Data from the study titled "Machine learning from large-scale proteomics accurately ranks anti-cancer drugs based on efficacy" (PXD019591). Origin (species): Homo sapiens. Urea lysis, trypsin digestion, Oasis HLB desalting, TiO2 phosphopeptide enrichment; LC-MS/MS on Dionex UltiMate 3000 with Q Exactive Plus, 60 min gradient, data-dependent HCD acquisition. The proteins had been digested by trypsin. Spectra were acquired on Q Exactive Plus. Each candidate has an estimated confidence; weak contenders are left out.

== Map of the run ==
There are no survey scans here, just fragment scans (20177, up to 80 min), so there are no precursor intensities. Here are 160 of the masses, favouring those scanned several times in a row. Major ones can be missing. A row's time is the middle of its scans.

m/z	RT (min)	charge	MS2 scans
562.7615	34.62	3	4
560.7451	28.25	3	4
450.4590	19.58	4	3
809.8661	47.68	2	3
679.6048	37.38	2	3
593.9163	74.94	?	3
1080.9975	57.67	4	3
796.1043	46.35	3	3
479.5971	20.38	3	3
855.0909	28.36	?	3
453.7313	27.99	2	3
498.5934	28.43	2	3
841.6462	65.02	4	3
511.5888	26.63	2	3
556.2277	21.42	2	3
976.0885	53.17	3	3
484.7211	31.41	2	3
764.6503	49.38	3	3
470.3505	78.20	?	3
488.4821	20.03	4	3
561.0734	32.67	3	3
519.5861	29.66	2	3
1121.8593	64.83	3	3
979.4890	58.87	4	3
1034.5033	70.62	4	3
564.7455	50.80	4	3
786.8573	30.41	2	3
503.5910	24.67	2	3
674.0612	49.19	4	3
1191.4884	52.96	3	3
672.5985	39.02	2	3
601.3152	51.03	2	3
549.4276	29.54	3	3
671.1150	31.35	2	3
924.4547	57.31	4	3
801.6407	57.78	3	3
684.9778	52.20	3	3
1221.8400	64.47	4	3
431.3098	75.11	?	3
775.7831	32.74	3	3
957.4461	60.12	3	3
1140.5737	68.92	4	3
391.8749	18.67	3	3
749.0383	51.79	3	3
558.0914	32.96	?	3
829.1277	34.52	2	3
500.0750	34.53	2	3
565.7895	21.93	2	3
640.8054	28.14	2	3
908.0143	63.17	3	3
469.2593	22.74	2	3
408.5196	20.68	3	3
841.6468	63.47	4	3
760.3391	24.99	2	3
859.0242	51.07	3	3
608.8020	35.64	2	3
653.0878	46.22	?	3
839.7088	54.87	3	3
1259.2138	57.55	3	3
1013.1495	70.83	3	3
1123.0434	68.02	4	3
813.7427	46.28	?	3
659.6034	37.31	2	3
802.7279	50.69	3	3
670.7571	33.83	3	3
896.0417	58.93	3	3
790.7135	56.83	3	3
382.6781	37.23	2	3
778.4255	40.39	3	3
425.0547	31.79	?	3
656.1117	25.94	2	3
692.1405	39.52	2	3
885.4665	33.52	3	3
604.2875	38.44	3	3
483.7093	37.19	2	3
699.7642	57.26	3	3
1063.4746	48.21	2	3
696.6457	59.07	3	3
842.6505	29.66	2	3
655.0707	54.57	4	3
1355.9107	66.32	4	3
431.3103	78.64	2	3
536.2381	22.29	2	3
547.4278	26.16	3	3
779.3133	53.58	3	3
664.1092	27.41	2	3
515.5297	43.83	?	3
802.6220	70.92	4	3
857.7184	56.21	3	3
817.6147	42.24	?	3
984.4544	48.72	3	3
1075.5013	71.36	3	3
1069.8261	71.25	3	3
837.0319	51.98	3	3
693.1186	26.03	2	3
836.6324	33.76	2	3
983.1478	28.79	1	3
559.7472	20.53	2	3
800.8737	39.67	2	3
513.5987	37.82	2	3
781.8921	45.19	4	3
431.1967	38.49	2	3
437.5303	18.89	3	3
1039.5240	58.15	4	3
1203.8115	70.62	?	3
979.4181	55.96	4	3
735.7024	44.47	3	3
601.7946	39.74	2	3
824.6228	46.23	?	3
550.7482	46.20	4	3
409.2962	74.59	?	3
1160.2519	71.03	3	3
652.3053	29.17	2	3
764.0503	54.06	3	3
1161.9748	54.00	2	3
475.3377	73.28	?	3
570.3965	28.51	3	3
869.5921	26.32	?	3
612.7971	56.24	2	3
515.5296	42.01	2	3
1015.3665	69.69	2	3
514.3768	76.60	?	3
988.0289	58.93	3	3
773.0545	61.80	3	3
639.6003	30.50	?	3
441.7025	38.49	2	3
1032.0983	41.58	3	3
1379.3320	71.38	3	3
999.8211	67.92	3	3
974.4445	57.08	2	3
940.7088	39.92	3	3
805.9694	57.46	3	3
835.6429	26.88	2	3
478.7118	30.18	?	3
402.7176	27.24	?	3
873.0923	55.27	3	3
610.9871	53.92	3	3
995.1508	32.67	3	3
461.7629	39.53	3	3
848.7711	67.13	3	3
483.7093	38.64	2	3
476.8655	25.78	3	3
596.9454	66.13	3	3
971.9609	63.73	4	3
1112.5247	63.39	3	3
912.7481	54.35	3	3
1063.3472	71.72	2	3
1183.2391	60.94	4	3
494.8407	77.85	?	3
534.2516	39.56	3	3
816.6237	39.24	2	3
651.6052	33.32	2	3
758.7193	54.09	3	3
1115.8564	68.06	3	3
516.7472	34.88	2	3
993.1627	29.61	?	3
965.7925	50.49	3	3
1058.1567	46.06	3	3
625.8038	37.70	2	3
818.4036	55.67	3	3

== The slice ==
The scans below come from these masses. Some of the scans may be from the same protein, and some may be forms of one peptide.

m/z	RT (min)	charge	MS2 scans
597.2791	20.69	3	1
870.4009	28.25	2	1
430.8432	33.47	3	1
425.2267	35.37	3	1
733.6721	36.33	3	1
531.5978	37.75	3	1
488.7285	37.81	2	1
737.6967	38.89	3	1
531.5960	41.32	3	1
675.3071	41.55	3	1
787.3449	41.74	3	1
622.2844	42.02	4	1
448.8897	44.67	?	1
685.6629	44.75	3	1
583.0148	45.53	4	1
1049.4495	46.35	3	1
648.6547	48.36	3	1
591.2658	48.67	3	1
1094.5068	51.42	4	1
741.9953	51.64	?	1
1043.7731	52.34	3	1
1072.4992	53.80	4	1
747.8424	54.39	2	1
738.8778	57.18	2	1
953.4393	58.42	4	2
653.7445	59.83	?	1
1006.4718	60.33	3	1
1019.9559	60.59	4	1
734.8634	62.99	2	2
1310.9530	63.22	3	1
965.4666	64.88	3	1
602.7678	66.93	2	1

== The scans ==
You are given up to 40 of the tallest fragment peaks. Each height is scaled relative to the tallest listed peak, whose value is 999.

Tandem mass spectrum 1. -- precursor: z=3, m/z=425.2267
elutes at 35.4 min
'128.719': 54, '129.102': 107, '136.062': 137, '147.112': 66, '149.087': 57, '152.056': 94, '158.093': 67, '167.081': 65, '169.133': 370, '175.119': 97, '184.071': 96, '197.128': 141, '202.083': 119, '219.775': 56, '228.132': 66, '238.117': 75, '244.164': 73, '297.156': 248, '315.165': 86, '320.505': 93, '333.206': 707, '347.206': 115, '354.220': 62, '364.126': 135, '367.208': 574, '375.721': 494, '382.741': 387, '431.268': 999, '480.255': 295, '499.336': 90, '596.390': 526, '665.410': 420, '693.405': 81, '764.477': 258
Best match: NSIPVS[Phospho]PVRPK
Confidence in the match: almost certain, 99%
Protein: SH3 and PX domain-containing protein 2A (SH3PXD2A, Q5TCZ1)
Assignments:
- 129.102: y1-H2O
- 147.112: y1
- 169.133: internal PV-CO
- 184.071: b2-H2O
- 197.128: internal PV
- 202.083: b2
- 244.164: y2
- 297.156: b3-H2O
- 315.165: b3
- 320.505: y8+++
- 333.206: y6-H3PO4++
- 364.126: internal PVS[Phospho]
- 382.741: y7-H3PO4++
- 431.268: y8-H3PO4++
- 480.255: y8++
- 499.336: y4
- 596.390: y5
- 665.410: y6-H3PO4
- 764.477: y7-H3PO4

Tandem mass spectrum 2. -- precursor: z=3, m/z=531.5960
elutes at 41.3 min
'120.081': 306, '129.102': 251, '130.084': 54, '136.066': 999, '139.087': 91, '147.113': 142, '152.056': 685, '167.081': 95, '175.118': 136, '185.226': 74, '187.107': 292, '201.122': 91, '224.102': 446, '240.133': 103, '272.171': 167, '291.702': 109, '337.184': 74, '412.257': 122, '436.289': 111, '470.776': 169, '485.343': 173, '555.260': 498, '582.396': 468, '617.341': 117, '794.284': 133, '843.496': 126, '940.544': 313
Best match: S[Phospho]PGLSMPSSSPPIKK
Confidence in the match: almost certain, 99%
Protein: Krueppel-like factor 3 (KLF3, P57682)
Assignments:
- 129.102: y1-H2O
- 130.084: y1-NH3
- 147.113: y1
- 167.081: b2-H3PO4
- 201.122: internal LS
- 224.102: b3-H3PO4
- 291.702: y5++
- 337.184: b4-H3PO4
- 436.289: internal PPIK
- 470.776: y9++
- 485.343: y4
- 555.260: b6-H3PO4
- 582.396: y5
- 843.496: y8
- 940.544: y9

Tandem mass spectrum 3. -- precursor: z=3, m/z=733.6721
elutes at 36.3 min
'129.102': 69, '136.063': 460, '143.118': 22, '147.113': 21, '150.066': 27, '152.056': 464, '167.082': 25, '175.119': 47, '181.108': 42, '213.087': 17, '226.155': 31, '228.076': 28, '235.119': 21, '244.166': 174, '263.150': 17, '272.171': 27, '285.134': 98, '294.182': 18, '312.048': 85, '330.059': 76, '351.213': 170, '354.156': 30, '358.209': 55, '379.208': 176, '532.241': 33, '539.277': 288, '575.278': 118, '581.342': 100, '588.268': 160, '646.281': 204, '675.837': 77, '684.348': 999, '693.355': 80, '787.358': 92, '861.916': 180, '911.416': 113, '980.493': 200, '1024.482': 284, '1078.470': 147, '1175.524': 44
Best match: GLAHPPSYSNPPVYHGNS[Phospho]PK
Confidence in the match: highly likely, 90%
Protein: USP6 N-terminal-like protein (USP6NL, Q92738)
Assignments:
- 129.102: y1-H2O
- 143.118: a2
- 147.113: y1
- 226.155: y2-H2O
- 244.166: y2
- 294.182: internal PPV
- 351.213: a4
- 379.208: b4
- 532.241: internal PPSYS
- 539.277: y10-H3PO4++
- 588.268: y10++
- 646.281: internal PPSYSN
- 861.916: y16-H3PO4++
- 980.493: y9-H3PO4
- 1024.482: b10
- 1078.470: y9
- 1175.524: y10

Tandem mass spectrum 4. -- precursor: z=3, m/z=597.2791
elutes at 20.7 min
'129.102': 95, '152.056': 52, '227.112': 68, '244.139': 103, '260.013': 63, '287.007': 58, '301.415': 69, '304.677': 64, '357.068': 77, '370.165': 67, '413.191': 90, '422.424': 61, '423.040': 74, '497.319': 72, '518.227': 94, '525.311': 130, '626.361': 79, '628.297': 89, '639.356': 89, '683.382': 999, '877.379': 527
Best match: SRPLATGPSS[Phospho]QSHQEK
Confidence in the match: about even, 40%
Alternatives: SRPLATGPS[Phospho]SQSHQEK - less likely, 35%; SRPLATGPSSQS[Phospho]HQEK - less likely, 15%
The site of the modification is ambiguous.
Protein: BRCA1-A complex subunit RAP80 (UIMC1, Q96RL1)
Assignments for the leading candidate:
- 129.102: y1-H2O
- 227.112: b2-NH3
- 244.139: b2
- 304.677: b6-H2O++
- 370.165: y6-NH3++
- 413.191: y7-H3PO4++
- 497.319: a5
- 525.311: b5
- 626.361: b6
- 628.297: y5
- 683.382: b7

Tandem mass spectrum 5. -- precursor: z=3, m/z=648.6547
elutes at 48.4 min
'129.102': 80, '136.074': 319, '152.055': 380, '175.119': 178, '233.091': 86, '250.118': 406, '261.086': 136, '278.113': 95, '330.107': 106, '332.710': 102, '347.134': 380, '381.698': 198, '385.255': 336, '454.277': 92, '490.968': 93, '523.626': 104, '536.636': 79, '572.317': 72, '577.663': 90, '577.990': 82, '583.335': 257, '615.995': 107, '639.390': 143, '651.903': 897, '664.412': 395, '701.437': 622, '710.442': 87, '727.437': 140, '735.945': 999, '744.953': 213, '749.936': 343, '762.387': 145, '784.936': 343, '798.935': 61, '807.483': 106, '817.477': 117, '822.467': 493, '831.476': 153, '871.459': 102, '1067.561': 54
Best match: NYS[Phospho]VGSRPLKPLS[Phospho]PLR
Confidence in the match: highly likely, 90%
Protein: 6-phosphofructo-2-kinase/fructose-2,6-bisphosphatase 2 (PFKFB2, O60825)
Assignments:
- 136.074: Imm-Y
- 175.119: y1
- 250.118: a2
- 261.086: b2-NH3
- 278.113: b2
- 332.710: y6-H3PO4++
- 347.134: b3-H3PO4
- 381.698: y6++
- 385.255: y3
- 454.277: y4-H3PO4
- 615.995: prec-H3PO4+++
- 651.903: y12-H3PO4++
- 664.412: y6-H3PO4
- 701.437: y13-H3PO4++
- 762.387: y6
- 784.936: y14-H3PO4++

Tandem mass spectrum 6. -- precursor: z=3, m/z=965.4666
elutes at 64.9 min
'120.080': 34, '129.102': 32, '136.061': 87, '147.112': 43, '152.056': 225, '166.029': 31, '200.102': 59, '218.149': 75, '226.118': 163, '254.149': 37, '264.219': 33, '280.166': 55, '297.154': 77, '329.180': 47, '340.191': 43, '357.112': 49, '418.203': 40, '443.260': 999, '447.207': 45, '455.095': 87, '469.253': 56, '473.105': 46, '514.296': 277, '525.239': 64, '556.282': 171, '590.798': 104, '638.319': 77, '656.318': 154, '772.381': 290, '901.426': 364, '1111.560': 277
Best match: LSAQGQAISVVGSLSSMS[Phospho]PLEEEAPQAK
Confidence in the match: more likely than not, 65%
Alternatives: LS[Phospho]AQGQAISVVGSLSSMSPLEEEAPQAK - less likely, 10%
The site of the modification is ambiguous.
Protein: Symplekin (SYMPK, Q92797), if the peptide is right
Assignments for the leading candidate:
- 129.102: y1-H2O
- 147.112: y1
- 200.102: internal AQ
- 218.149: y2
- 226.118: internal PQ
- 254.149: b3-H2O
- 297.154: internal APQ
- 329.180: y3-NH3
- 443.260: y4
- 514.296: y5
- 556.282: y10++
- 590.798: y11-H3PO4++
- 638.319: b7-H2O
- 656.318: y12-H3PO4++
- 772.381: y7
- 901.426: y8
- 1111.560: y10

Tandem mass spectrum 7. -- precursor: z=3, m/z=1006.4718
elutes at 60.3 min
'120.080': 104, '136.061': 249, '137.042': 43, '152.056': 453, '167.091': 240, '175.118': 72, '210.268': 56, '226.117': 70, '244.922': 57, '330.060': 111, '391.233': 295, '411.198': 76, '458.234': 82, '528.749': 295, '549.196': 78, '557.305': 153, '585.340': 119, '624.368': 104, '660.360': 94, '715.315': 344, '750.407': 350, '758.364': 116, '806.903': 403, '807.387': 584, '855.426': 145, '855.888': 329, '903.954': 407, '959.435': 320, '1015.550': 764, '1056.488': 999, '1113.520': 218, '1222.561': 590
Best match: KLDPAVGS[Phospho]PPAPPPPPVPS[Phospho]PPFPC[Carbamidomethyl]PADR
Confidence in the match: highly likely, 90%
Protein: NHS-like protein 1 (NHSL1, Q5SYE7)
Assignments:
- 120.080: Imm-F
- 175.118: y1
- 391.233: internal PPPV
- 458.234: y4
- 528.749: y9++
- 557.305: internal PPAPPP
- 585.340: internal PPPPPV
- 624.368: b6
- 715.315: y6
- 750.407: b8-H3PO4
- 758.364: y14-H3PO4++
- 806.903: y15-H3PO4++
- 855.426: y16-H3PO4++
- 855.888: y15++
- 903.954: y17-H3PO4++
- 959.435: y8
- 1015.550: b11-H3PO4
- 1056.488: y9
- 1113.520: b11
- 1222.561: y11-H3PO4

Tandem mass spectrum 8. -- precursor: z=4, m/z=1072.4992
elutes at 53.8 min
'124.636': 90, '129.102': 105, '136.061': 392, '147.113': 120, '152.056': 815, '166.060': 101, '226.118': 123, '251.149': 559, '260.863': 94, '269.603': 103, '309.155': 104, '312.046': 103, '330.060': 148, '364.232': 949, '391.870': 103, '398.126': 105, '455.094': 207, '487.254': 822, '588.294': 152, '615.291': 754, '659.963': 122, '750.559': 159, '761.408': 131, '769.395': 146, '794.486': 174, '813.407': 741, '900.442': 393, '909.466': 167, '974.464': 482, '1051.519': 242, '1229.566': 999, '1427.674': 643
Best match: IHLLPDLLQQSHSSSTSSTSSS[Phospho]PSSSQPTPTMSPQTPQDK
Confidence in the match: less likely, 5%
Alternatives: IHLLPDLLQQSHSSS[Phospho]TSSTSSSPSSSQPTPTMSPQTPQDK - less likely, 5%; IHLLPDLLQQSHSSSTS[Phospho]STSSSPSSSQPTPTMSPQTPQDK - less likely, 5%; IHLLPDLLQQSHSSSTSS[Phospho]TSSSPSSSQPTPTMSPQTPQDK - less likely, 5%
The site of the modification is ambiguous.
Protein: Isoform 6 of Mitogen-activated protein kinase kinase kinase kinase 4 (MAP4K4, O95819-6), if the peptide is right
Assignments for the leading candidate:
- 129.102: y1-H2O
- 147.113: y1
- 226.118: internal QP
- 251.149: b2
- 364.232: b3
- 487.254: y4
- 588.294: y5
- 615.291: y11++
- 813.407: y7
- 900.442: y8
- 1051.519: b20-H2O++
- 1229.566: y11
- 1427.674: y13

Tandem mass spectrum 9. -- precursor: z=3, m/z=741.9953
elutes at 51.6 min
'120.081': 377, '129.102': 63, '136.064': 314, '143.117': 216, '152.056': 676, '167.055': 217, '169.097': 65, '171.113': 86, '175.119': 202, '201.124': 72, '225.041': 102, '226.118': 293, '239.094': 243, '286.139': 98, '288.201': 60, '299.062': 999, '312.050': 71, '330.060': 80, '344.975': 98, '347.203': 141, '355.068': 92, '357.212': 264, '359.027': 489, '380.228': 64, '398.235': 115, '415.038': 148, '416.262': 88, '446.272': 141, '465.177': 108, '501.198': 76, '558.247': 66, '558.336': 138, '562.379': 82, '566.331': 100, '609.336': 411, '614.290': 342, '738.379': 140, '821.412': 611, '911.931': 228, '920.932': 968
Best match: VADPDHDHTGFLT[Phospho]EYVATR
Confidence in the match: highly likely, 85%
Protein: Mitogen-activated protein kinase 1 (MAPK1, P28482)
Assignments:
- 120.081: Imm-F
- 143.117: a2
- 171.113: b2
- 175.119: y1
- 286.139: b3
- 347.203: y3
- 446.272: y4
- 609.336: y5
- 738.379: y6
- 821.412: y7-H3PO4
- 920.932: y16-H3PO4++

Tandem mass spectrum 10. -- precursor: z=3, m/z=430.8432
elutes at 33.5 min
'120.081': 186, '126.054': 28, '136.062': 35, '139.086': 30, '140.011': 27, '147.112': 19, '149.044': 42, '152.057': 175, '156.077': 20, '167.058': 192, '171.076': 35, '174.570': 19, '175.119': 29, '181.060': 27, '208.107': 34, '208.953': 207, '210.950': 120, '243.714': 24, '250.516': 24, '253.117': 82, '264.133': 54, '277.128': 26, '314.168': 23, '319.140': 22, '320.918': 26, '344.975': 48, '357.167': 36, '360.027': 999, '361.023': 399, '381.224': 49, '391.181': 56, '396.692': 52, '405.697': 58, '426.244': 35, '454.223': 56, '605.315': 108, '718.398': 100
Best match: ESS[Phospho]PPHSVHSF
Confidence in the match: about even, 50%
Alternatives: ES[Phospho]SPPHSVHSF - less likely, 15%
The site of the modification is ambiguous.
Protein: Zinc finger imprinted 2 (ZIM2, Q9NZV7) (or a close relative), if the peptide is right
Assignments for the leading candidate:
- 120.081: Imm-F
- 253.117: y2
- 357.167: y6++
- 396.692: y7-H2O++
- 405.697: y7++
- 454.223: y8++

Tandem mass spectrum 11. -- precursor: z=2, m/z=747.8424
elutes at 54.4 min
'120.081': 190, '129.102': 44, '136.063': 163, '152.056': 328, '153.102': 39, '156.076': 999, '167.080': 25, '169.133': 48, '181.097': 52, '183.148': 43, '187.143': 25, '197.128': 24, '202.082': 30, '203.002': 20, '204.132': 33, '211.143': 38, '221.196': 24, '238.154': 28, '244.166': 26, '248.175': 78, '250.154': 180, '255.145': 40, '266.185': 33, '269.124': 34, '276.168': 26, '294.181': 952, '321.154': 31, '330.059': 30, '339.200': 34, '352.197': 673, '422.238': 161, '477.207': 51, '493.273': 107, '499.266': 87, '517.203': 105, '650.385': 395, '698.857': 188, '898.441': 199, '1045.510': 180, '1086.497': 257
Best match: T[Phospho]PIQAGGYGAFPVH
Confidence in the match: almost certain, 99%
Protein: Serine/threonine-protein kinase B-raf (BRAF, P15056)
Assignments:
- 120.081: Imm-F
- 156.076: y1
- 169.133: internal PV-CO
- 181.097: b2-H3PO4
- 183.148: internal PI-CO
- 197.128: internal PV
- 211.143: internal PI
- 255.145: y2
- 294.181: b3-H3PO4
- 339.200: internal PIQ
- 352.197: y3
- 422.238: b4-H3PO4
- 493.273: b5-H3PO4
- 499.266: y4
- 698.857: prec-H3PO4++
- 898.441: b10-H3PO4
- 1045.510: b11-H3PO4
- 1086.497: y11-NH3

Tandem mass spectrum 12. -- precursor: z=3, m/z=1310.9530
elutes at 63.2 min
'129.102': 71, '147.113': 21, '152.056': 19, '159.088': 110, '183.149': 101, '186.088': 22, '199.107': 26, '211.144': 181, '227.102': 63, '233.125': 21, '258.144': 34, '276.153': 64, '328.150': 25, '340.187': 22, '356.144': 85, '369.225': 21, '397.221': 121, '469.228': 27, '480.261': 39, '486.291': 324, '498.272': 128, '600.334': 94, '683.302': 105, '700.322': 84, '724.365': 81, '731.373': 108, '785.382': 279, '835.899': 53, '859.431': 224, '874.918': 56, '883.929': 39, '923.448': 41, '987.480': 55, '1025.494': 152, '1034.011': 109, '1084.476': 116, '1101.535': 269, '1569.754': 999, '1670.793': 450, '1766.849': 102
Best match: SAGQENLETLKS[Phospho]PETQAPLWTPEEINQGAMNPLEK
Confidence in the match: more likely than not, 65%
Alternatives: SAGQENLET[Phospho]LKSPETQAPLWTPEEINQGAMNPLEK - less likely, 15%; SAGQENLETLKSPET[Phospho]QAPLWTPEEINQGAMNPLEK - less likely, 10%
The site of the modification is ambiguous.
Protein: Nestin (NES, P48681)
Assignments for the leading candidate:
- 129.102: y1-H2O
- 147.113: y1
- 183.149: internal PL-CO
- 186.088: internal GQ
- 199.107: internal TP
- 211.144: internal PL
- 227.102: internal PE
- 258.144: y2-H2O
- 276.153: y2
- 328.150: internal PET
- 340.187: internal PLE
- 356.144: internal PEE
- 397.221: internal PLW
- 469.228: internal PEEI
- 486.291: y4
- 498.272: internal PLWT
- 600.334: y5
- 683.302: b7-NH3
- 700.322: b7
- 724.365: internal PLWTPE
- 731.373: y6
- 785.382: y14++
- 835.899: y15++
- 859.431: y8
- 883.929: b17-H3PO4++
- 987.480: y9
- 1025.494: b10-H2O
- 1034.011: y18++
- 1101.535: y10
- 1569.754: y14
- 1670.793: y15
- 1766.849: b17-H3PO4

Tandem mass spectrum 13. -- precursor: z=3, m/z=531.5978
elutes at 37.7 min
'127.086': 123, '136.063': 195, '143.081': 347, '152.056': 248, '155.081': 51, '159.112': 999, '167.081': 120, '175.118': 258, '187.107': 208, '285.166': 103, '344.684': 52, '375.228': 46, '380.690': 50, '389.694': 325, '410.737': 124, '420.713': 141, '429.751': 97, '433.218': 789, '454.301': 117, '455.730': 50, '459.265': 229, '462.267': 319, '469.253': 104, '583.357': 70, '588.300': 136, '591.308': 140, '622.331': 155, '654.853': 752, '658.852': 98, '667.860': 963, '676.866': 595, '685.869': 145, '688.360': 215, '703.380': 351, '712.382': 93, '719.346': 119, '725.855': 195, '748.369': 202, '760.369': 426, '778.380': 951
Best match: AAGARPLTS[Phospho]PESLSR
Confidence in the match: more likely than not, 65%
Alternatives: AAGARPLT[Phospho]SPESLSR - less likely, 25%
The site of the modification is ambiguous.
Protein: Large proline-rich protein BAG6 (BAG6, P46379)
Assignments for the leading candidate:
- 143.081: b2
- 175.118: y1
- 285.166: internal GAR
- 344.684: y6++
- 462.267: y4
- 591.308: y5
- 676.866: y13-H3PO4++
- 688.360: y6
- 712.382: y14-H3PO4++
- 725.855: y13++

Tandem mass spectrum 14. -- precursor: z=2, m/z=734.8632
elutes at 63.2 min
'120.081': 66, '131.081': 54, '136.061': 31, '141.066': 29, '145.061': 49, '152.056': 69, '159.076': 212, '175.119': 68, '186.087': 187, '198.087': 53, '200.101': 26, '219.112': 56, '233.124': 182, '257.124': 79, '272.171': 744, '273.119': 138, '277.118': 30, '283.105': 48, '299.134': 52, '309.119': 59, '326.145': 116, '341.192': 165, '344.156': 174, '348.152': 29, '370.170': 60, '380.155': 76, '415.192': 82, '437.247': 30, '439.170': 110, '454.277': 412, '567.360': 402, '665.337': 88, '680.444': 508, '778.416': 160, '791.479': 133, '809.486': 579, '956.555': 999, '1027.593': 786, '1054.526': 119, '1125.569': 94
Best match: ASGQAFELILS[Phospho]PR
Confidence in the match: almost certain, 99%
Protein: Stathmin (STMN1, P16949)
Assignments:
- 120.081: Imm-F
- 131.081: a2
- 141.066: b2-H2O
- 145.061: internal SG
- 159.076: b2
- 175.119: y1
- 186.087: internal GQ
- 198.087: b3-H2O
- 200.101: internal QA
- 219.112: internal AF
- 257.124: internal GQA
- 272.171: y2
- 273.119: internal SGQ
- 277.118: internal FE
- 326.145: b4-H2O
- 341.192: y3-H3PO4
- 344.156: b4
- 348.152: internal AFE
- 415.192: b5
- 439.170: y3
- 454.277: y4-H3PO4
- 567.360: y5-H3PO4
- 665.337: y5
- 680.444: y6-H3PO4
- 778.416: y6
- 809.486: y7-H3PO4
- 956.555: y8-H3PO4
- 1027.593: y9-H3PO4
- 1054.526: y8
- 1125.569: y9

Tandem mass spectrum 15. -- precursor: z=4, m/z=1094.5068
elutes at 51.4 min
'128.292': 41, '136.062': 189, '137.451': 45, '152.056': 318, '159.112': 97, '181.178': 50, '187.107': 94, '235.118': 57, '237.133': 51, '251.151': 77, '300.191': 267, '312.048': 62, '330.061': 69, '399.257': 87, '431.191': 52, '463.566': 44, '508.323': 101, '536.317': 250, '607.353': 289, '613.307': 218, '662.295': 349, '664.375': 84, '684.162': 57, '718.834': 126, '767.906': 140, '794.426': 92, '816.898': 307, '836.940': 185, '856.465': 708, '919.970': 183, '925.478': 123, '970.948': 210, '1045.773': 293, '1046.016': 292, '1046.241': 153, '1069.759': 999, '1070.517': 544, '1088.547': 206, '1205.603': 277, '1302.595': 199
Best match: SVLVHAGSQGQSSALLHPS[Phospho]PTNQQAS[Phospho]PVIHYS[Phospho]PTNQQLR
Confidence in the match: about even, 60%
Alternatives: SVLVHAGSQGQSSALLHPS[Phospho]PT[Phospho]NQQASPVIHYS[Phospho]PTNQQLR - less likely, 5%
The site of the modification is ambiguous.
Protein: Nuclear factor of activated T-cells, cytoplasmic 2 (NFATC2, Q13469), if the peptide is right
Assignments for the leading candidate:
- 159.112: a2
- 187.107: b2
- 235.118: internal HP
- 237.133: internal VH
- 251.151: internal LH
- 300.191: b3
- 399.257: b4
- 508.323: a5
- 536.317: b5
- 607.353: b6
- 613.307: y10-H3PO4++
- 662.295: y10++
- 664.375: b7
- 718.834: y11++
- 767.906: y13-H3PO4++
- 816.898: y13++
- 836.940: b17++
- 856.465: y7
- 919.970: b19-H3PO4++
- 925.478: y8-H3PO4
- 1088.547: y9-H3PO4

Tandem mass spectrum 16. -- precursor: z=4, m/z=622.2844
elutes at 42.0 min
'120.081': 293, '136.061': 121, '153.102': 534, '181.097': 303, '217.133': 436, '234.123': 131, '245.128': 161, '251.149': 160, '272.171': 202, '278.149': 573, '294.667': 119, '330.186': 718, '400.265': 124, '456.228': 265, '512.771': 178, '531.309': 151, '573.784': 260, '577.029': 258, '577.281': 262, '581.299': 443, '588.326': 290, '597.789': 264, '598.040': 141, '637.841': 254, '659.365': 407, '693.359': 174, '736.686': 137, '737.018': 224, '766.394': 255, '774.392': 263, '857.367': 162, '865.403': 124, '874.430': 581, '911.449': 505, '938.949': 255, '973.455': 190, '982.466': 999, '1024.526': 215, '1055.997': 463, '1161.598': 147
Best match: T[Phospho]PPFSESEEQLHLHDAGMKPR
Confidence in the match: almost certain, 99%
Protein: Isoform 2 of Coiled-coil domain-containing protein 50 (CCDC50, Q8IVM0-2)
Assignments:
- 120.081: Imm-F
- 181.097: b2-H3PO4
- 217.133: internal PF-CO
- 245.128: internal PF
- 251.149: internal LH
- 272.171: y2
- 278.149: b3-H3PO4
- 294.667: y5++
- 330.186: y6++
- 400.265: y3
- 456.228: y8++
- 512.771: y9++
- 531.309: y4
- 577.029: y20++++
- 577.281: y20++++ iso1
- 581.299: y10++
- 588.326: y5
- 597.789: prec-H3PO4++++
- 598.040: prec-H3PO4++++ iso1
- 637.841: y11++
- 659.365: y6
- 693.359: y12-NH3++
- 736.686: y19+++
- 737.018: y19+++ iso1
- 766.394: y13++
- 774.392: y7
- 857.367: b8-H3PO4
- 874.430: y15++
- 911.449: y8
- 938.949: y16++
- 973.455: y17-H2O++
- 982.466: y17++
- 1024.526: y9
- 1055.997: y18++
- 1161.598: y10

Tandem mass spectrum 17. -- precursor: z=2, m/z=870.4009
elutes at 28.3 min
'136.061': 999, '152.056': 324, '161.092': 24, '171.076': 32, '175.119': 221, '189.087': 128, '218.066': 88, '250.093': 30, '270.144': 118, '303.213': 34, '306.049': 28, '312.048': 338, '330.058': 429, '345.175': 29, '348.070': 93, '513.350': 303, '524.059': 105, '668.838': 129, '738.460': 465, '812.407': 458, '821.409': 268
Best match: STVGSSDNSS[Phospho]PQPLKR
Confidence in the match: more likely than not, 75%
Alternatives: STVGSS[Phospho]DNSSPQPLKR - less likely, 10%
The site of the modification is ambiguous.
Protein: Doublecortin domain-containing protein 2 (DCDC2, Q9UHG0)
Assignments for the leading candidate:
- 161.092: a2
- 171.076: b2-H2O
- 175.119: y1
- 189.087: b2
- 270.144: b3-H2O
- 303.213: y2
- 345.175: b4
- 513.350: y4
- 738.460: y6
- 821.409: prec-H3PO4++

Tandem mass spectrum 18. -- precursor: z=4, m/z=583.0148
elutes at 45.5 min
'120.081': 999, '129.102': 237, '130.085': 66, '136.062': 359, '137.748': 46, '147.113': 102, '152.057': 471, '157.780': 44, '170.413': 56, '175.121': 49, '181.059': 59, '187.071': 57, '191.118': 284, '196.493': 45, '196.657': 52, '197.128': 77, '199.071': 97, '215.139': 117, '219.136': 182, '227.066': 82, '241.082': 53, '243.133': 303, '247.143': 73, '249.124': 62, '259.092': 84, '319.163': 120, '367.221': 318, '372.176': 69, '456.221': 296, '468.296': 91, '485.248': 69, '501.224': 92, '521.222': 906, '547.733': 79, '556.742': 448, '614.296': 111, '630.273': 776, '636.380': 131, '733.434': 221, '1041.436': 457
Best match: IEEELGDNAVFAGEN[Deamidated]FHHGDK
Confidence in the match: highly likely, 90%
Protein: Enolase 1 (ENO1, P00924, Saccharomyces cerevisiae), a common contaminant
Assignments:
- 120.081: Imm-F
- 129.102: y1-H2O
- 130.085: y1-NH3
- 147.113: y1
- 187.071: internal GE
- 215.139: a2
- 241.082: internal EE-H2O
- 243.133: b2
- 247.143: internal VF
- 259.092: internal EE
- 319.163: y3
- 372.176: b3
- 456.221: y4
- 501.224: b4
- 521.222: y9++
- 547.733: y10-H2O++
- 556.742: y10++
- 614.296: b5
- 630.273: y11++
- 1041.436: y9

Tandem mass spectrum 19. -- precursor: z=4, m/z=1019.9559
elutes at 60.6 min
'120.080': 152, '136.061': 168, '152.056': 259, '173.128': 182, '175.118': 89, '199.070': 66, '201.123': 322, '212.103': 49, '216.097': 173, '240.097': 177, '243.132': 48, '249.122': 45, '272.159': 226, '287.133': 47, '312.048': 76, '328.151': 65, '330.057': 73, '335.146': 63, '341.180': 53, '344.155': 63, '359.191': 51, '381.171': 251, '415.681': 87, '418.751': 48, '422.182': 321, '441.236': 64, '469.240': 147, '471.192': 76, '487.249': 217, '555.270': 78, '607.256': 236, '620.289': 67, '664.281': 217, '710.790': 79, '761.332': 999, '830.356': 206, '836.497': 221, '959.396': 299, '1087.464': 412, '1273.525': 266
Best match: SLASQPTELNSEVLEQSQQSTSLTFGEGAES[Phospho]PGGQSC[Carbamidomethyl]R
Confidence in the match: highly likely, 90%
Protein: FERM, ARHGEF and pleckstrin domain-containing protein 1 (FARP1, Q9Y4F1)
Assignments:
- 120.080: Imm-F
- 173.128: a2
- 175.118: y1
- 201.123: b2
- 212.103: internal PGG
- 216.097: internal SQ
- 243.132: internal EL
- 249.122: internal TF
- 272.159: b3
- 287.133: internal ASQ
- 328.151: internal PTE
- 335.146: y2
- 341.180: b4-H2O
- 344.155: internal QSQ
- 359.191: b4
- 381.171: y7++
- 415.681: y8-H3PO4++
- 422.182: y3
- 469.240: b5-H2O
- 487.249: b5
- 607.256: y5
- 664.281: y6
- 710.790: y14-H3PO4++
- 761.332: y7
- 830.356: y8-H3PO4
- 959.396: y9-H3PO4
- 1087.464: y11-H3PO4
- 1273.525: y13-H3PO4

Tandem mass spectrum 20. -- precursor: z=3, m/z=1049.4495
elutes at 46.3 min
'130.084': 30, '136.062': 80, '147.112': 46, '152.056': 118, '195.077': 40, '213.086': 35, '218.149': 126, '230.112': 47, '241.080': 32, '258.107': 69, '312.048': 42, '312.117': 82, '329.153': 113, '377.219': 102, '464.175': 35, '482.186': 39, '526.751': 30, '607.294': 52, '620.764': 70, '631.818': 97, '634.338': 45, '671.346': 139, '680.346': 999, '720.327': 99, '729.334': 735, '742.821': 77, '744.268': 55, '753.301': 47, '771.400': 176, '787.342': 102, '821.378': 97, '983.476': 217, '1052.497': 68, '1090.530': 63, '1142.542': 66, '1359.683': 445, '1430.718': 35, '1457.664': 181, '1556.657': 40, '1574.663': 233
Best match: QEASTGQS[Phospho]PEDHASLAPPLS[Phospho]PDHSSLEAK
Confidence in the match: about even, 55%
Alternatives: QEAS[Phospho]TGQSPEDHASLAPPLS[Phospho]PDHSSLEAK - less likely, 25%; QEAST[Phospho]GQSPEDHASLAPPLS[Phospho]PDHSSLEAK - less likely, 10%
The site of the modification is ambiguous.
Protein: Nestin (NES, P48681)
Assignments for the leading candidate:
- 130.084: y1-NH3
- 147.112: y1
- 213.086: internal PD
- 218.149: y2
- 230.112: a2
- 241.080: b2-NH3
- 258.107: b2
- 312.117: b3-NH3
- 526.751: y10-H3PO4++
- 631.818: y12-H3PO4++
- 634.338: y6
- 680.346: y13-H3PO4++
- 720.327: y13-H2O++
- 729.334: y13++
- 744.268: b14-H2O++
- 771.400: y7
- 983.476: y9
- 1052.497: y10-H3PO4
- 1090.530: y21-H3PO4++
- 1359.683: y13-H3PO4
- 1430.718: y14-H3PO4
- 1457.664: y13

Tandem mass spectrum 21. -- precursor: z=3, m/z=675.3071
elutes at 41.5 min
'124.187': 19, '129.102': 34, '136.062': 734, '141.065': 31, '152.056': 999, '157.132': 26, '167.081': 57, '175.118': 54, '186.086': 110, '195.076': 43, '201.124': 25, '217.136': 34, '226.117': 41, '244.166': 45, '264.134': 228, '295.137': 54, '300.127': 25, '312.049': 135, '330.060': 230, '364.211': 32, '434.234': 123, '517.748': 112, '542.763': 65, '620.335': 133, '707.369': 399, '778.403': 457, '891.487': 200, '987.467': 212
Best match: ANNSQEPS[Phospho]PQLASSVASTR
Confidence in the match: more likely than not, 75%
Alternatives: ANNS[Phospho]QEPSPQLASSVASTR - less likely, 10%
The site of the modification is ambiguous.
Protein: PDZ and LIM domain protein 5 (PDLIM5, Q96HC4)
Assignments for the leading candidate:
- 175.118: y1
- 186.086: b2
- 300.127: b3
- 434.234: y4
- 620.335: y6
- 707.369: y7
- 778.403: y8
- 891.487: y9

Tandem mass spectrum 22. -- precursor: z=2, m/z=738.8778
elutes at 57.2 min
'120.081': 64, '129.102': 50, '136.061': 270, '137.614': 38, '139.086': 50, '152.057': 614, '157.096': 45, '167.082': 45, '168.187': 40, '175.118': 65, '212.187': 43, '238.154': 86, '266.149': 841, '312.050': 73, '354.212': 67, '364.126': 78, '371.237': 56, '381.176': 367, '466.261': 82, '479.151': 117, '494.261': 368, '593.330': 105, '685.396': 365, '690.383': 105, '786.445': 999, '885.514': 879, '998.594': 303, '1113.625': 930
Best match: S[Phospho]PVDIVTGGISPVR
Confidence in the match: almost certain, 99%
Protein: Lipopolysaccharide-responsive and beige-like anchor protein (LRBA, P50851)
Assignments:
- 167.082: b2-H3PO4
- 175.118: y1
- 266.149: b3-H3PO4
- 354.212: y3-NH3
- 364.126: b3
- 371.237: y3
- 381.176: b4-H3PO4
- 479.151: b4
- 494.261: b5-H3PO4
- 593.330: b6-H3PO4
- 685.396: y7
- 786.445: y8
- 885.514: y9
- 998.594: y10
- 1113.625: y11

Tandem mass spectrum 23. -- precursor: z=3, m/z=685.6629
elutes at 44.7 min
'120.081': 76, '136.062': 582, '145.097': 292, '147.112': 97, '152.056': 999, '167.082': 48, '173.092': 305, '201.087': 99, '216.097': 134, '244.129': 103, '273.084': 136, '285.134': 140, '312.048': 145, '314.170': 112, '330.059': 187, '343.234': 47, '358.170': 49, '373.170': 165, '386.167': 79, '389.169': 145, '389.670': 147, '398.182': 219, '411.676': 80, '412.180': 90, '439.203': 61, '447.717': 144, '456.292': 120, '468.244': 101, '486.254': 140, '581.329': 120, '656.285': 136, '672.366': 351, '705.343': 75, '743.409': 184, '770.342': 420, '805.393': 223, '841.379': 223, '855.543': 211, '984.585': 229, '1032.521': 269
Best match: TAAELLQSQGSQAGGSQT[Phospho]LK
Confidence in the match: more likely than not, 75%
Alternatives: TAAELLQSQGSQAGGS[Phospho]QTLK - less likely, 15%
The site of the modification is ambiguous.
Protein: Septin-6 (SEPTIN6, Q14141)
Assignments for the leading candidate:
- 145.097: a2
- 147.112: y1
- 173.092: b2
- 244.129: b3
- 285.134: y4++
- 314.170: internal AEL
- 343.234: y3-H3PO4
- 373.170: b4
- 468.244: b5-H2O
- 486.254: b5
- 581.329: b6-H2O
- 656.285: y13-NH3++
- 672.366: y7-H3PO4
- 743.409: y8-H3PO4
- 770.342: y7
- 841.379: y8

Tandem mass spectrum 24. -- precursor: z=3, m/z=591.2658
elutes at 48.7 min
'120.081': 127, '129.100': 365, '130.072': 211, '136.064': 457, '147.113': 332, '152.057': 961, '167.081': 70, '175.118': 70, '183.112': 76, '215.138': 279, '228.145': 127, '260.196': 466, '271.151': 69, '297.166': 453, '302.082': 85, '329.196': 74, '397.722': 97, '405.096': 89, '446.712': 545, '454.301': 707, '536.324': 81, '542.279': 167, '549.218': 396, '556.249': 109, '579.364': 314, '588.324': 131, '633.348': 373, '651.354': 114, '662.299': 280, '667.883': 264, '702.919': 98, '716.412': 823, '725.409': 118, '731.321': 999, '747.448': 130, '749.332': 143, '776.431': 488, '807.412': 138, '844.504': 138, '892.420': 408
Best match: RAS[Phospho]PGLSMPSSS[Phospho]PPIK
Confidence in the match: about even, 50%
Alternatives: RAS[Phospho]PGLSMPSS[Phospho]SPPIK - less likely, 25%; RAS[Phospho]PGLSMPS[Phospho]SSPPIK - less likely, 20%
The site of the modification is ambiguous.
Protein: Krueppel-like factor 3 (KLF3, P57682)
Assignments for the leading candidate:
- 147.113: y1
- 228.145: b2
- 260.196: y2
- 297.166: b3-H3PO4
- 397.722: y8-H3PO4++
- 446.712: y8++
- 454.301: y4
- 549.218: b5
- 651.354: b7-H3PO4
- 662.299: b6
- 731.321: b7-H2O
- 749.332: b7
- 892.420: y8

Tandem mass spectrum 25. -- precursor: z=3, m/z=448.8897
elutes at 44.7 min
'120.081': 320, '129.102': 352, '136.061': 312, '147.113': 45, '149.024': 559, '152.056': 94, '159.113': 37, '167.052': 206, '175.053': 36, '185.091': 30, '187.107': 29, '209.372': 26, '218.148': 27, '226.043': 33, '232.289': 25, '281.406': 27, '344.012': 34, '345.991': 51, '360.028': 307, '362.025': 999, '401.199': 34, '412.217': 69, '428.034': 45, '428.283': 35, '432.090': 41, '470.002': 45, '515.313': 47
Best match: S[Phospho]PSDLHISPLAK
Confidence in the match: less likely, 30%
Alternatives: SPS[Phospho]DLHISPLAK - less likely, 30%; SPSDLHIS[Phospho]PLAK - less likely, 25%
The site of the modification is ambiguous.
Protein: Protein Wiz (WIZ, O95785)
Assignments for the leading candidate:
- 129.102: y1-H2O
- 147.113: y1
- 218.148: y2
- 428.283: y4
- 515.313: y5

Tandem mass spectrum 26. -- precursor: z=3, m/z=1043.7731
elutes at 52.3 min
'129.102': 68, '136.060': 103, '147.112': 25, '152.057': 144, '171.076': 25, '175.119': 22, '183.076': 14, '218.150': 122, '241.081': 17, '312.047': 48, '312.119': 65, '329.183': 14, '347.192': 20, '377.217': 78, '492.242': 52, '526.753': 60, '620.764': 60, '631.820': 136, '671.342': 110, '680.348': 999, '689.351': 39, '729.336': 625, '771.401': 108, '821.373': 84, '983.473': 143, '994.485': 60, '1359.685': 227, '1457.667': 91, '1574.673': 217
Best match: [Gln->pyro-Glu]-QEASTGQS[Phospho]PEDHASLAPPLS[Phospho]PDHSSLEAK
Confidence in the match: about even, 50%
Alternatives: [Gln->pyro-Glu]-QEAS[Phospho]TGQSPEDHASLAPPLS[Phospho]PDHSSLEAK - less likely, 15%; [Gln->pyro-Glu]-QEASTGQSPEDHAS[Phospho]LAPPLS[Phospho]PDHSSLEAK - less likely, 15%; [Gln->pyro-Glu]-QEAST[Phospho]GQSPEDHASLAPPLS[Phospho]PDHSSLEAK - less likely, 10%
The site of the modification is ambiguous.
Protein: Nestin (NES, P48681)
Assignments for the leading candidate:
- 129.102: y1-H2O
- 147.112: y1
- 218.150: y2
- 241.081: b2
- 312.119: b3
- 329.183: y3-H2O
- 347.192: y3
- 492.242: y9++
- 526.753: y10-H3PO4++
- 631.820: y12-H3PO4++
- 680.348: y13-H3PO4++
- 729.336: y13++
- 771.401: y7
- 983.473: y9
- 1359.685: y13-H3PO4
- 1457.667: y13
- 1574.673: b16-H3PO4

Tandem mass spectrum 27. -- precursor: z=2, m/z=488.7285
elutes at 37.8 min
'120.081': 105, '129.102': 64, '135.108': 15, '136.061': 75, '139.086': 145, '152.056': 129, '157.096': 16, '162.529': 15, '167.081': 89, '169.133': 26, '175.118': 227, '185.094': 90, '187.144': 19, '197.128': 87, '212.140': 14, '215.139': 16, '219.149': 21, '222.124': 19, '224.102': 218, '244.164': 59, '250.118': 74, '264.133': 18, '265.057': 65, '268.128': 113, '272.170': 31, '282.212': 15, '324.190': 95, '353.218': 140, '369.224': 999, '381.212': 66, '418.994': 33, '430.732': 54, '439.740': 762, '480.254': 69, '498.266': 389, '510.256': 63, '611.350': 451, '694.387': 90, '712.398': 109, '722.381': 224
Best match: S[Phospho]PTLEPPR
Confidence in the match: almost certain, 99%
Protein: Nonsense-mediated mRNA decay factor SMG5 (SMG5, Q9UPR3)
Assignments:
- 167.081: b2-H3PO4
- 175.118: y1
- 187.144: internal TL-CO
- 197.128: internal TL-H2O
- 215.139: internal TL
- 265.057: b2
- 268.128: b3-H3PO4
- 272.170: y2
- 369.224: y3
- 381.212: b4-H3PO4
- 439.740: prec-H3PO4++
- 480.254: y4-H2O
- 498.266: y4
- 510.256: b5-H3PO4
- 611.350: y5
- 694.387: y6-H2O
- 712.398: y6

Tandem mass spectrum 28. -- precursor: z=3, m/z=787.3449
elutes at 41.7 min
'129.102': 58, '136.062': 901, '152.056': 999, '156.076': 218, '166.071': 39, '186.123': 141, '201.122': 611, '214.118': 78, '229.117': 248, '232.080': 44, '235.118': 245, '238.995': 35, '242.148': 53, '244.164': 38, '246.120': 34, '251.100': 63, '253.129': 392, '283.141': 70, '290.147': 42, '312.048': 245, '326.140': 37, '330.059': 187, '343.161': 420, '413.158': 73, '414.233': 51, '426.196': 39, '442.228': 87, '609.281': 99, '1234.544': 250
Best match: DINVSVGSQQPDTKDS[Phospho]PVC[Carbamidomethyl]PH
Confidence in the match: more likely than not, 80%
Alternatives: DINVSVGSQQPDT[Phospho]KDSPVC[Carbamidomethyl]PH - less likely, 5%
The site of the modification is ambiguous.
Protein: Lipopolysaccharide-responsive and beige-like anchor protein (LRBA, P50851)
Assignments for the leading candidate:
- 156.076: y1
- 186.123: internal NV-CO
- 201.122: a2
- 214.118: internal NV
- 229.117: b2
- 235.118: y2-H2O
- 253.129: y2
- 343.161: b3
- 413.158: y3
- 414.233: a4
- 442.228: b4
- 609.281: y5
- 1234.544: y11-H3PO4

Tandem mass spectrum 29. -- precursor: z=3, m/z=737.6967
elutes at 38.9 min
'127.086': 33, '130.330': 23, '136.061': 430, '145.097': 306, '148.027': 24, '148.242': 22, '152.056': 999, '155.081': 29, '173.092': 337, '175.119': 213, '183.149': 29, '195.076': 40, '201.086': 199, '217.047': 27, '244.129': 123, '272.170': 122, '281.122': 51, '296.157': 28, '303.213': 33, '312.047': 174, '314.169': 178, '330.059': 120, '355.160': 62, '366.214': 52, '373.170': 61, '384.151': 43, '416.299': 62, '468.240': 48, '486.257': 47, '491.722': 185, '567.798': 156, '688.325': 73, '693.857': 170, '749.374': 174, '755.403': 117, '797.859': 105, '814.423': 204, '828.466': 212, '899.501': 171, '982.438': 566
Best match: TAAELLQSQGSQAGGS[Phospho]QTLKR
Confidence in the match: more likely than not, 65%
Alternatives: TAAELLQSQGSQAGGSQT[Phospho]LKR - less likely, 30%
The site of the modification is ambiguous.
Protein: Septin-6 (SEPTIN6, Q14141)
Assignments for the leading candidate:
- 145.097: a2
- 155.081: b2-H2O
- 173.092: b2
- 175.119: y1
- 244.129: b3
- 296.157: internal AEL-H2O
- 303.213: y2
- 314.169: internal AEL
- 355.160: b4-H2O
- 373.170: b4
- 416.299: y3
- 468.240: b5-H2O
- 486.257: b5
- 693.857: y14-H3PO4++
- 797.859: y15-H2O++
- 814.423: b8
- 828.466: y8-H3PO4
- 899.501: y9-H3PO4

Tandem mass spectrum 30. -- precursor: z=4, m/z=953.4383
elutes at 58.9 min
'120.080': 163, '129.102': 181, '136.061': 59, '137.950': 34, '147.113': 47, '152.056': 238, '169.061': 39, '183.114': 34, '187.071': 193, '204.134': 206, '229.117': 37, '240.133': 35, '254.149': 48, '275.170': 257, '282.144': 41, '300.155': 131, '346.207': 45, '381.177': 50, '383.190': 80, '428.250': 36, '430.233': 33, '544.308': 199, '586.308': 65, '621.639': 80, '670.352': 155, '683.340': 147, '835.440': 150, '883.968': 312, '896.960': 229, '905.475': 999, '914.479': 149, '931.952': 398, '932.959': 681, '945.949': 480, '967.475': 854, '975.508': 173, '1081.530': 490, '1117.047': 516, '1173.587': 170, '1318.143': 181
Best match: KEGITGPPADSSKPIGPDDAIDALSSDFTC[Carbamidomethyl]GS[Phospho]PTAAGK
Confidence in the match: highly likely, 90%
Protein: Calpastatin (CAST, P20810)
Assignments:
- 120.080: Imm-F
- 129.102: y1-H2O
- 147.113: y1
- 169.061: internal EG-H2O
- 187.071: internal EG
- 204.134: y2
- 229.117: internal ID
- 240.133: b2-H2O
- 275.170: y3
- 282.144: internal EGI-H2O
- 300.155: internal EGI
- 346.207: y4
- 381.177: internal PPAD
- 383.190: internal IGPD
- 428.250: b4
- 430.233: y5-NH3
- 544.308: y6
- 621.639: b19+++
- 670.352: y8-H3PO4
- 931.952: b19++
- 967.475: b20++
- 1081.530: b22++
- 1117.047: b23++
- 1173.587: b24++
- 1318.143: b27++

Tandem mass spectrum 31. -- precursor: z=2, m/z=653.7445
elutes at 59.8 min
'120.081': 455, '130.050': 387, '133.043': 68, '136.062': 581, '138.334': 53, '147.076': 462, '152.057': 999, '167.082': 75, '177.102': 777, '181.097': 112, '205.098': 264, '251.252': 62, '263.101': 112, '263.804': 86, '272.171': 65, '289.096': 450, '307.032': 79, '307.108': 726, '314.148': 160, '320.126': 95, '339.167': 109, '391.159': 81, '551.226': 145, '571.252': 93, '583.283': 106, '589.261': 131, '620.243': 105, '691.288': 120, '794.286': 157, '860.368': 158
Best match: GFDPTAS[Phospho]PFC[Carbamidomethyl]Q
Confidence in the match: almost certain, 99%
Protein: Zinc finger CCCH domain-containing protein 4 (ZC3H4, Q9UPT8)
Assignments:
- 120.081: Imm-F
- 130.050: y1-NH3
- 133.043: Imm-C(cam)
- 147.076: y1
- 177.102: a2
- 205.098: b2
- 263.101: internal FD
- 289.096: y2-H2O
- 307.108: y2
- 320.126: b3
- 551.226: y4
- 571.252: b6-H2O
- 589.261: b6
- 620.243: y5-H3PO4
- 691.288: y6-H3PO4

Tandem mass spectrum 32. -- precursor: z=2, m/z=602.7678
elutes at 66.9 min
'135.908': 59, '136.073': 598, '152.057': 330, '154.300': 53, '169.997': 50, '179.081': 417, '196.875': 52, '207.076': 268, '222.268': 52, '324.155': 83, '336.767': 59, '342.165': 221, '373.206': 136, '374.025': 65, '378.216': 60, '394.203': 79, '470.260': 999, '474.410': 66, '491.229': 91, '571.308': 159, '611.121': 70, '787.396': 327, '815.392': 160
Best match: none found

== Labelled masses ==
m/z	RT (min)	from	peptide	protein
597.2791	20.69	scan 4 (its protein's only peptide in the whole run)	SRPLATGPSS[Phospho]QSHQEK (site uncertain)	UIMC1 (rests on one peptide)
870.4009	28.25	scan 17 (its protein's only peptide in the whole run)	STVGSSDNSS[Phospho]PQPLKR (site uncertain)	DCDC2 (rests on one peptide)
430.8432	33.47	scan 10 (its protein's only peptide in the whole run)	ESS[Phospho]PPHSVHSF (uncertain)	ZIM2 (or a close relative), if the peptide is right (rests on one peptide)
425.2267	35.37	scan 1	NSIPVS[Phospho]PVRPK	SH3PXD2A
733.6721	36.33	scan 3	GLAHPPSYSNPPVYHGNS[Phospho]PK	USP6NL
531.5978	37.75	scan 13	AAGARPLTS[Phospho]PESLSR (site uncertain)	BAG6
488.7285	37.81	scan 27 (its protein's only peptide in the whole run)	S[Phospho]PTLEPPR	SMG5 (rests on one peptide)
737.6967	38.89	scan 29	TAAELLQSQGSQAGGS[Phospho]QTLKR (site uncertain)	SEPTIN6
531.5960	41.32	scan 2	S[Phospho]PGLSMPSSSPPIKK	KLF3
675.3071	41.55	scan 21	ANNSQEPS[Phospho]PQLASSVASTR (site uncertain)	PDLIM5
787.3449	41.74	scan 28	DINVSVGSQQPDTKDS[Phospho]PVC[Carbamidomethyl]PH (site uncertain)	LRBA
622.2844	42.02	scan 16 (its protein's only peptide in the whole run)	T[Phospho]PPFSESEEQLHLHDAGMKPR	CCDC50 (rests on one peptide)
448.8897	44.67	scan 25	S[Phospho]PSDLHISPLAK (site uncertain)	WIZ
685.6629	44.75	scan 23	TAAELLQSQGSQAGGSQT[Phospho]LK (site uncertain)	SEPTIN6
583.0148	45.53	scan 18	IEEELGDNAVFAGEN[Deamidated]FHHGDK	ENO1 of Saccharomyces cerevisiae, a contaminant
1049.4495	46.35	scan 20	QEASTGQS[Phospho]PEDHASLAPPLS[Phospho]PDHSSLEAK (site uncertain)	NES
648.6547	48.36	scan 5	NYS[Phospho]VGSRPLKPLS[Phospho]PLR	PFKFB2
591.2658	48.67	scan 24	RAS[Phospho]PGLSMPSSS[Phospho]PPIK (site uncertain)	KLF3
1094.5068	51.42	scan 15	SVLVHAGSQGQSSALLHPS[Phospho]PTNQQAS[Phospho]PVIHYS[Phospho]PTNQQLR (uncertain)	NFATC2, if the peptide is right
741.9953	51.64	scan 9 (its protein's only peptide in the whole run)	VADPDHDHTGFLT[Phospho]EYVATR	MAPK1 (rests on one peptide)
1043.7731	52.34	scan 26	[Gln->pyro-Glu]-QEASTGQS[Phospho]PEDHASLAPPLS[Phospho]PDHSSLEAK (site uncertain)	NES
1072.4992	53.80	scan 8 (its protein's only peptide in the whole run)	IHLLPDLLQQSHSSSTSSTSSS[Phospho]PSSSQPTPTMSPQTPQDK (only a guess)	MAP4K4, if the peptide is right (rests on one peptide)
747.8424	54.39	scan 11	T[Phospho]PIQAGGYGAFPVH	BRAF
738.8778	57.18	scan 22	S[Phospho]PVDIVTGGISPVR	LRBA
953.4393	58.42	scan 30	KEGITGPPADSSKPIGPDDAIDALSSDFTC[Carbamidomethyl]GS[Phospho]PTAAGK	CAST
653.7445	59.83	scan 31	GFDPTAS[Phospho]PFC[Carbamidomethyl]Q	ZC3H4
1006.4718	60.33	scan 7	KLDPAVGS[Phospho]PPAPPPPPVPS[Phospho]PPFPC[Carbamidomethyl]PADR	NHSL1
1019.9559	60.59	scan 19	SLASQPTELNSEVLEQSQQSTSLTFGEGAES[Phospho]PGGQSC[Carbamidomethyl]R	FARP1
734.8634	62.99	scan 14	ASGQAFELILS[Phospho]PR	STMN1
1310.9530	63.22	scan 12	SAGQENLETLKS[Phospho]PETQAPLWTPEEINQGAMNPLEK (site uncertain)	NES
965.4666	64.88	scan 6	LSAQGQAISVVGSLSSMS[Phospho]PLEEEAPQAK (uncertain)	SYMPK, if the peptide is right
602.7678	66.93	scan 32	not assigned	-

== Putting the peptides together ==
- Scans 2 and 24: 2 peptides of Krueppel-like factor 3 (KLF3, P57682). These scans cover residues 90-106 of its 345 residues.
- Scans 12, 20 and 26: 2 peptides of Nestin (NES, P48681). These scans cover residues 452-480 and 831-865 of its 1621 residues.
- Scans 22 and 28: 2 peptides of Lipopolysaccharide-responsive and beige-like anchor protein (LRBA, P50851). These scans cover residues 964-984 and 1488-1501 of its 2863 residues.
- Scans 23 and 29: 2 peptides of Septin-6 (SEPTIN6, Q14141). These scans cover residues 401-421 of its 434 residues.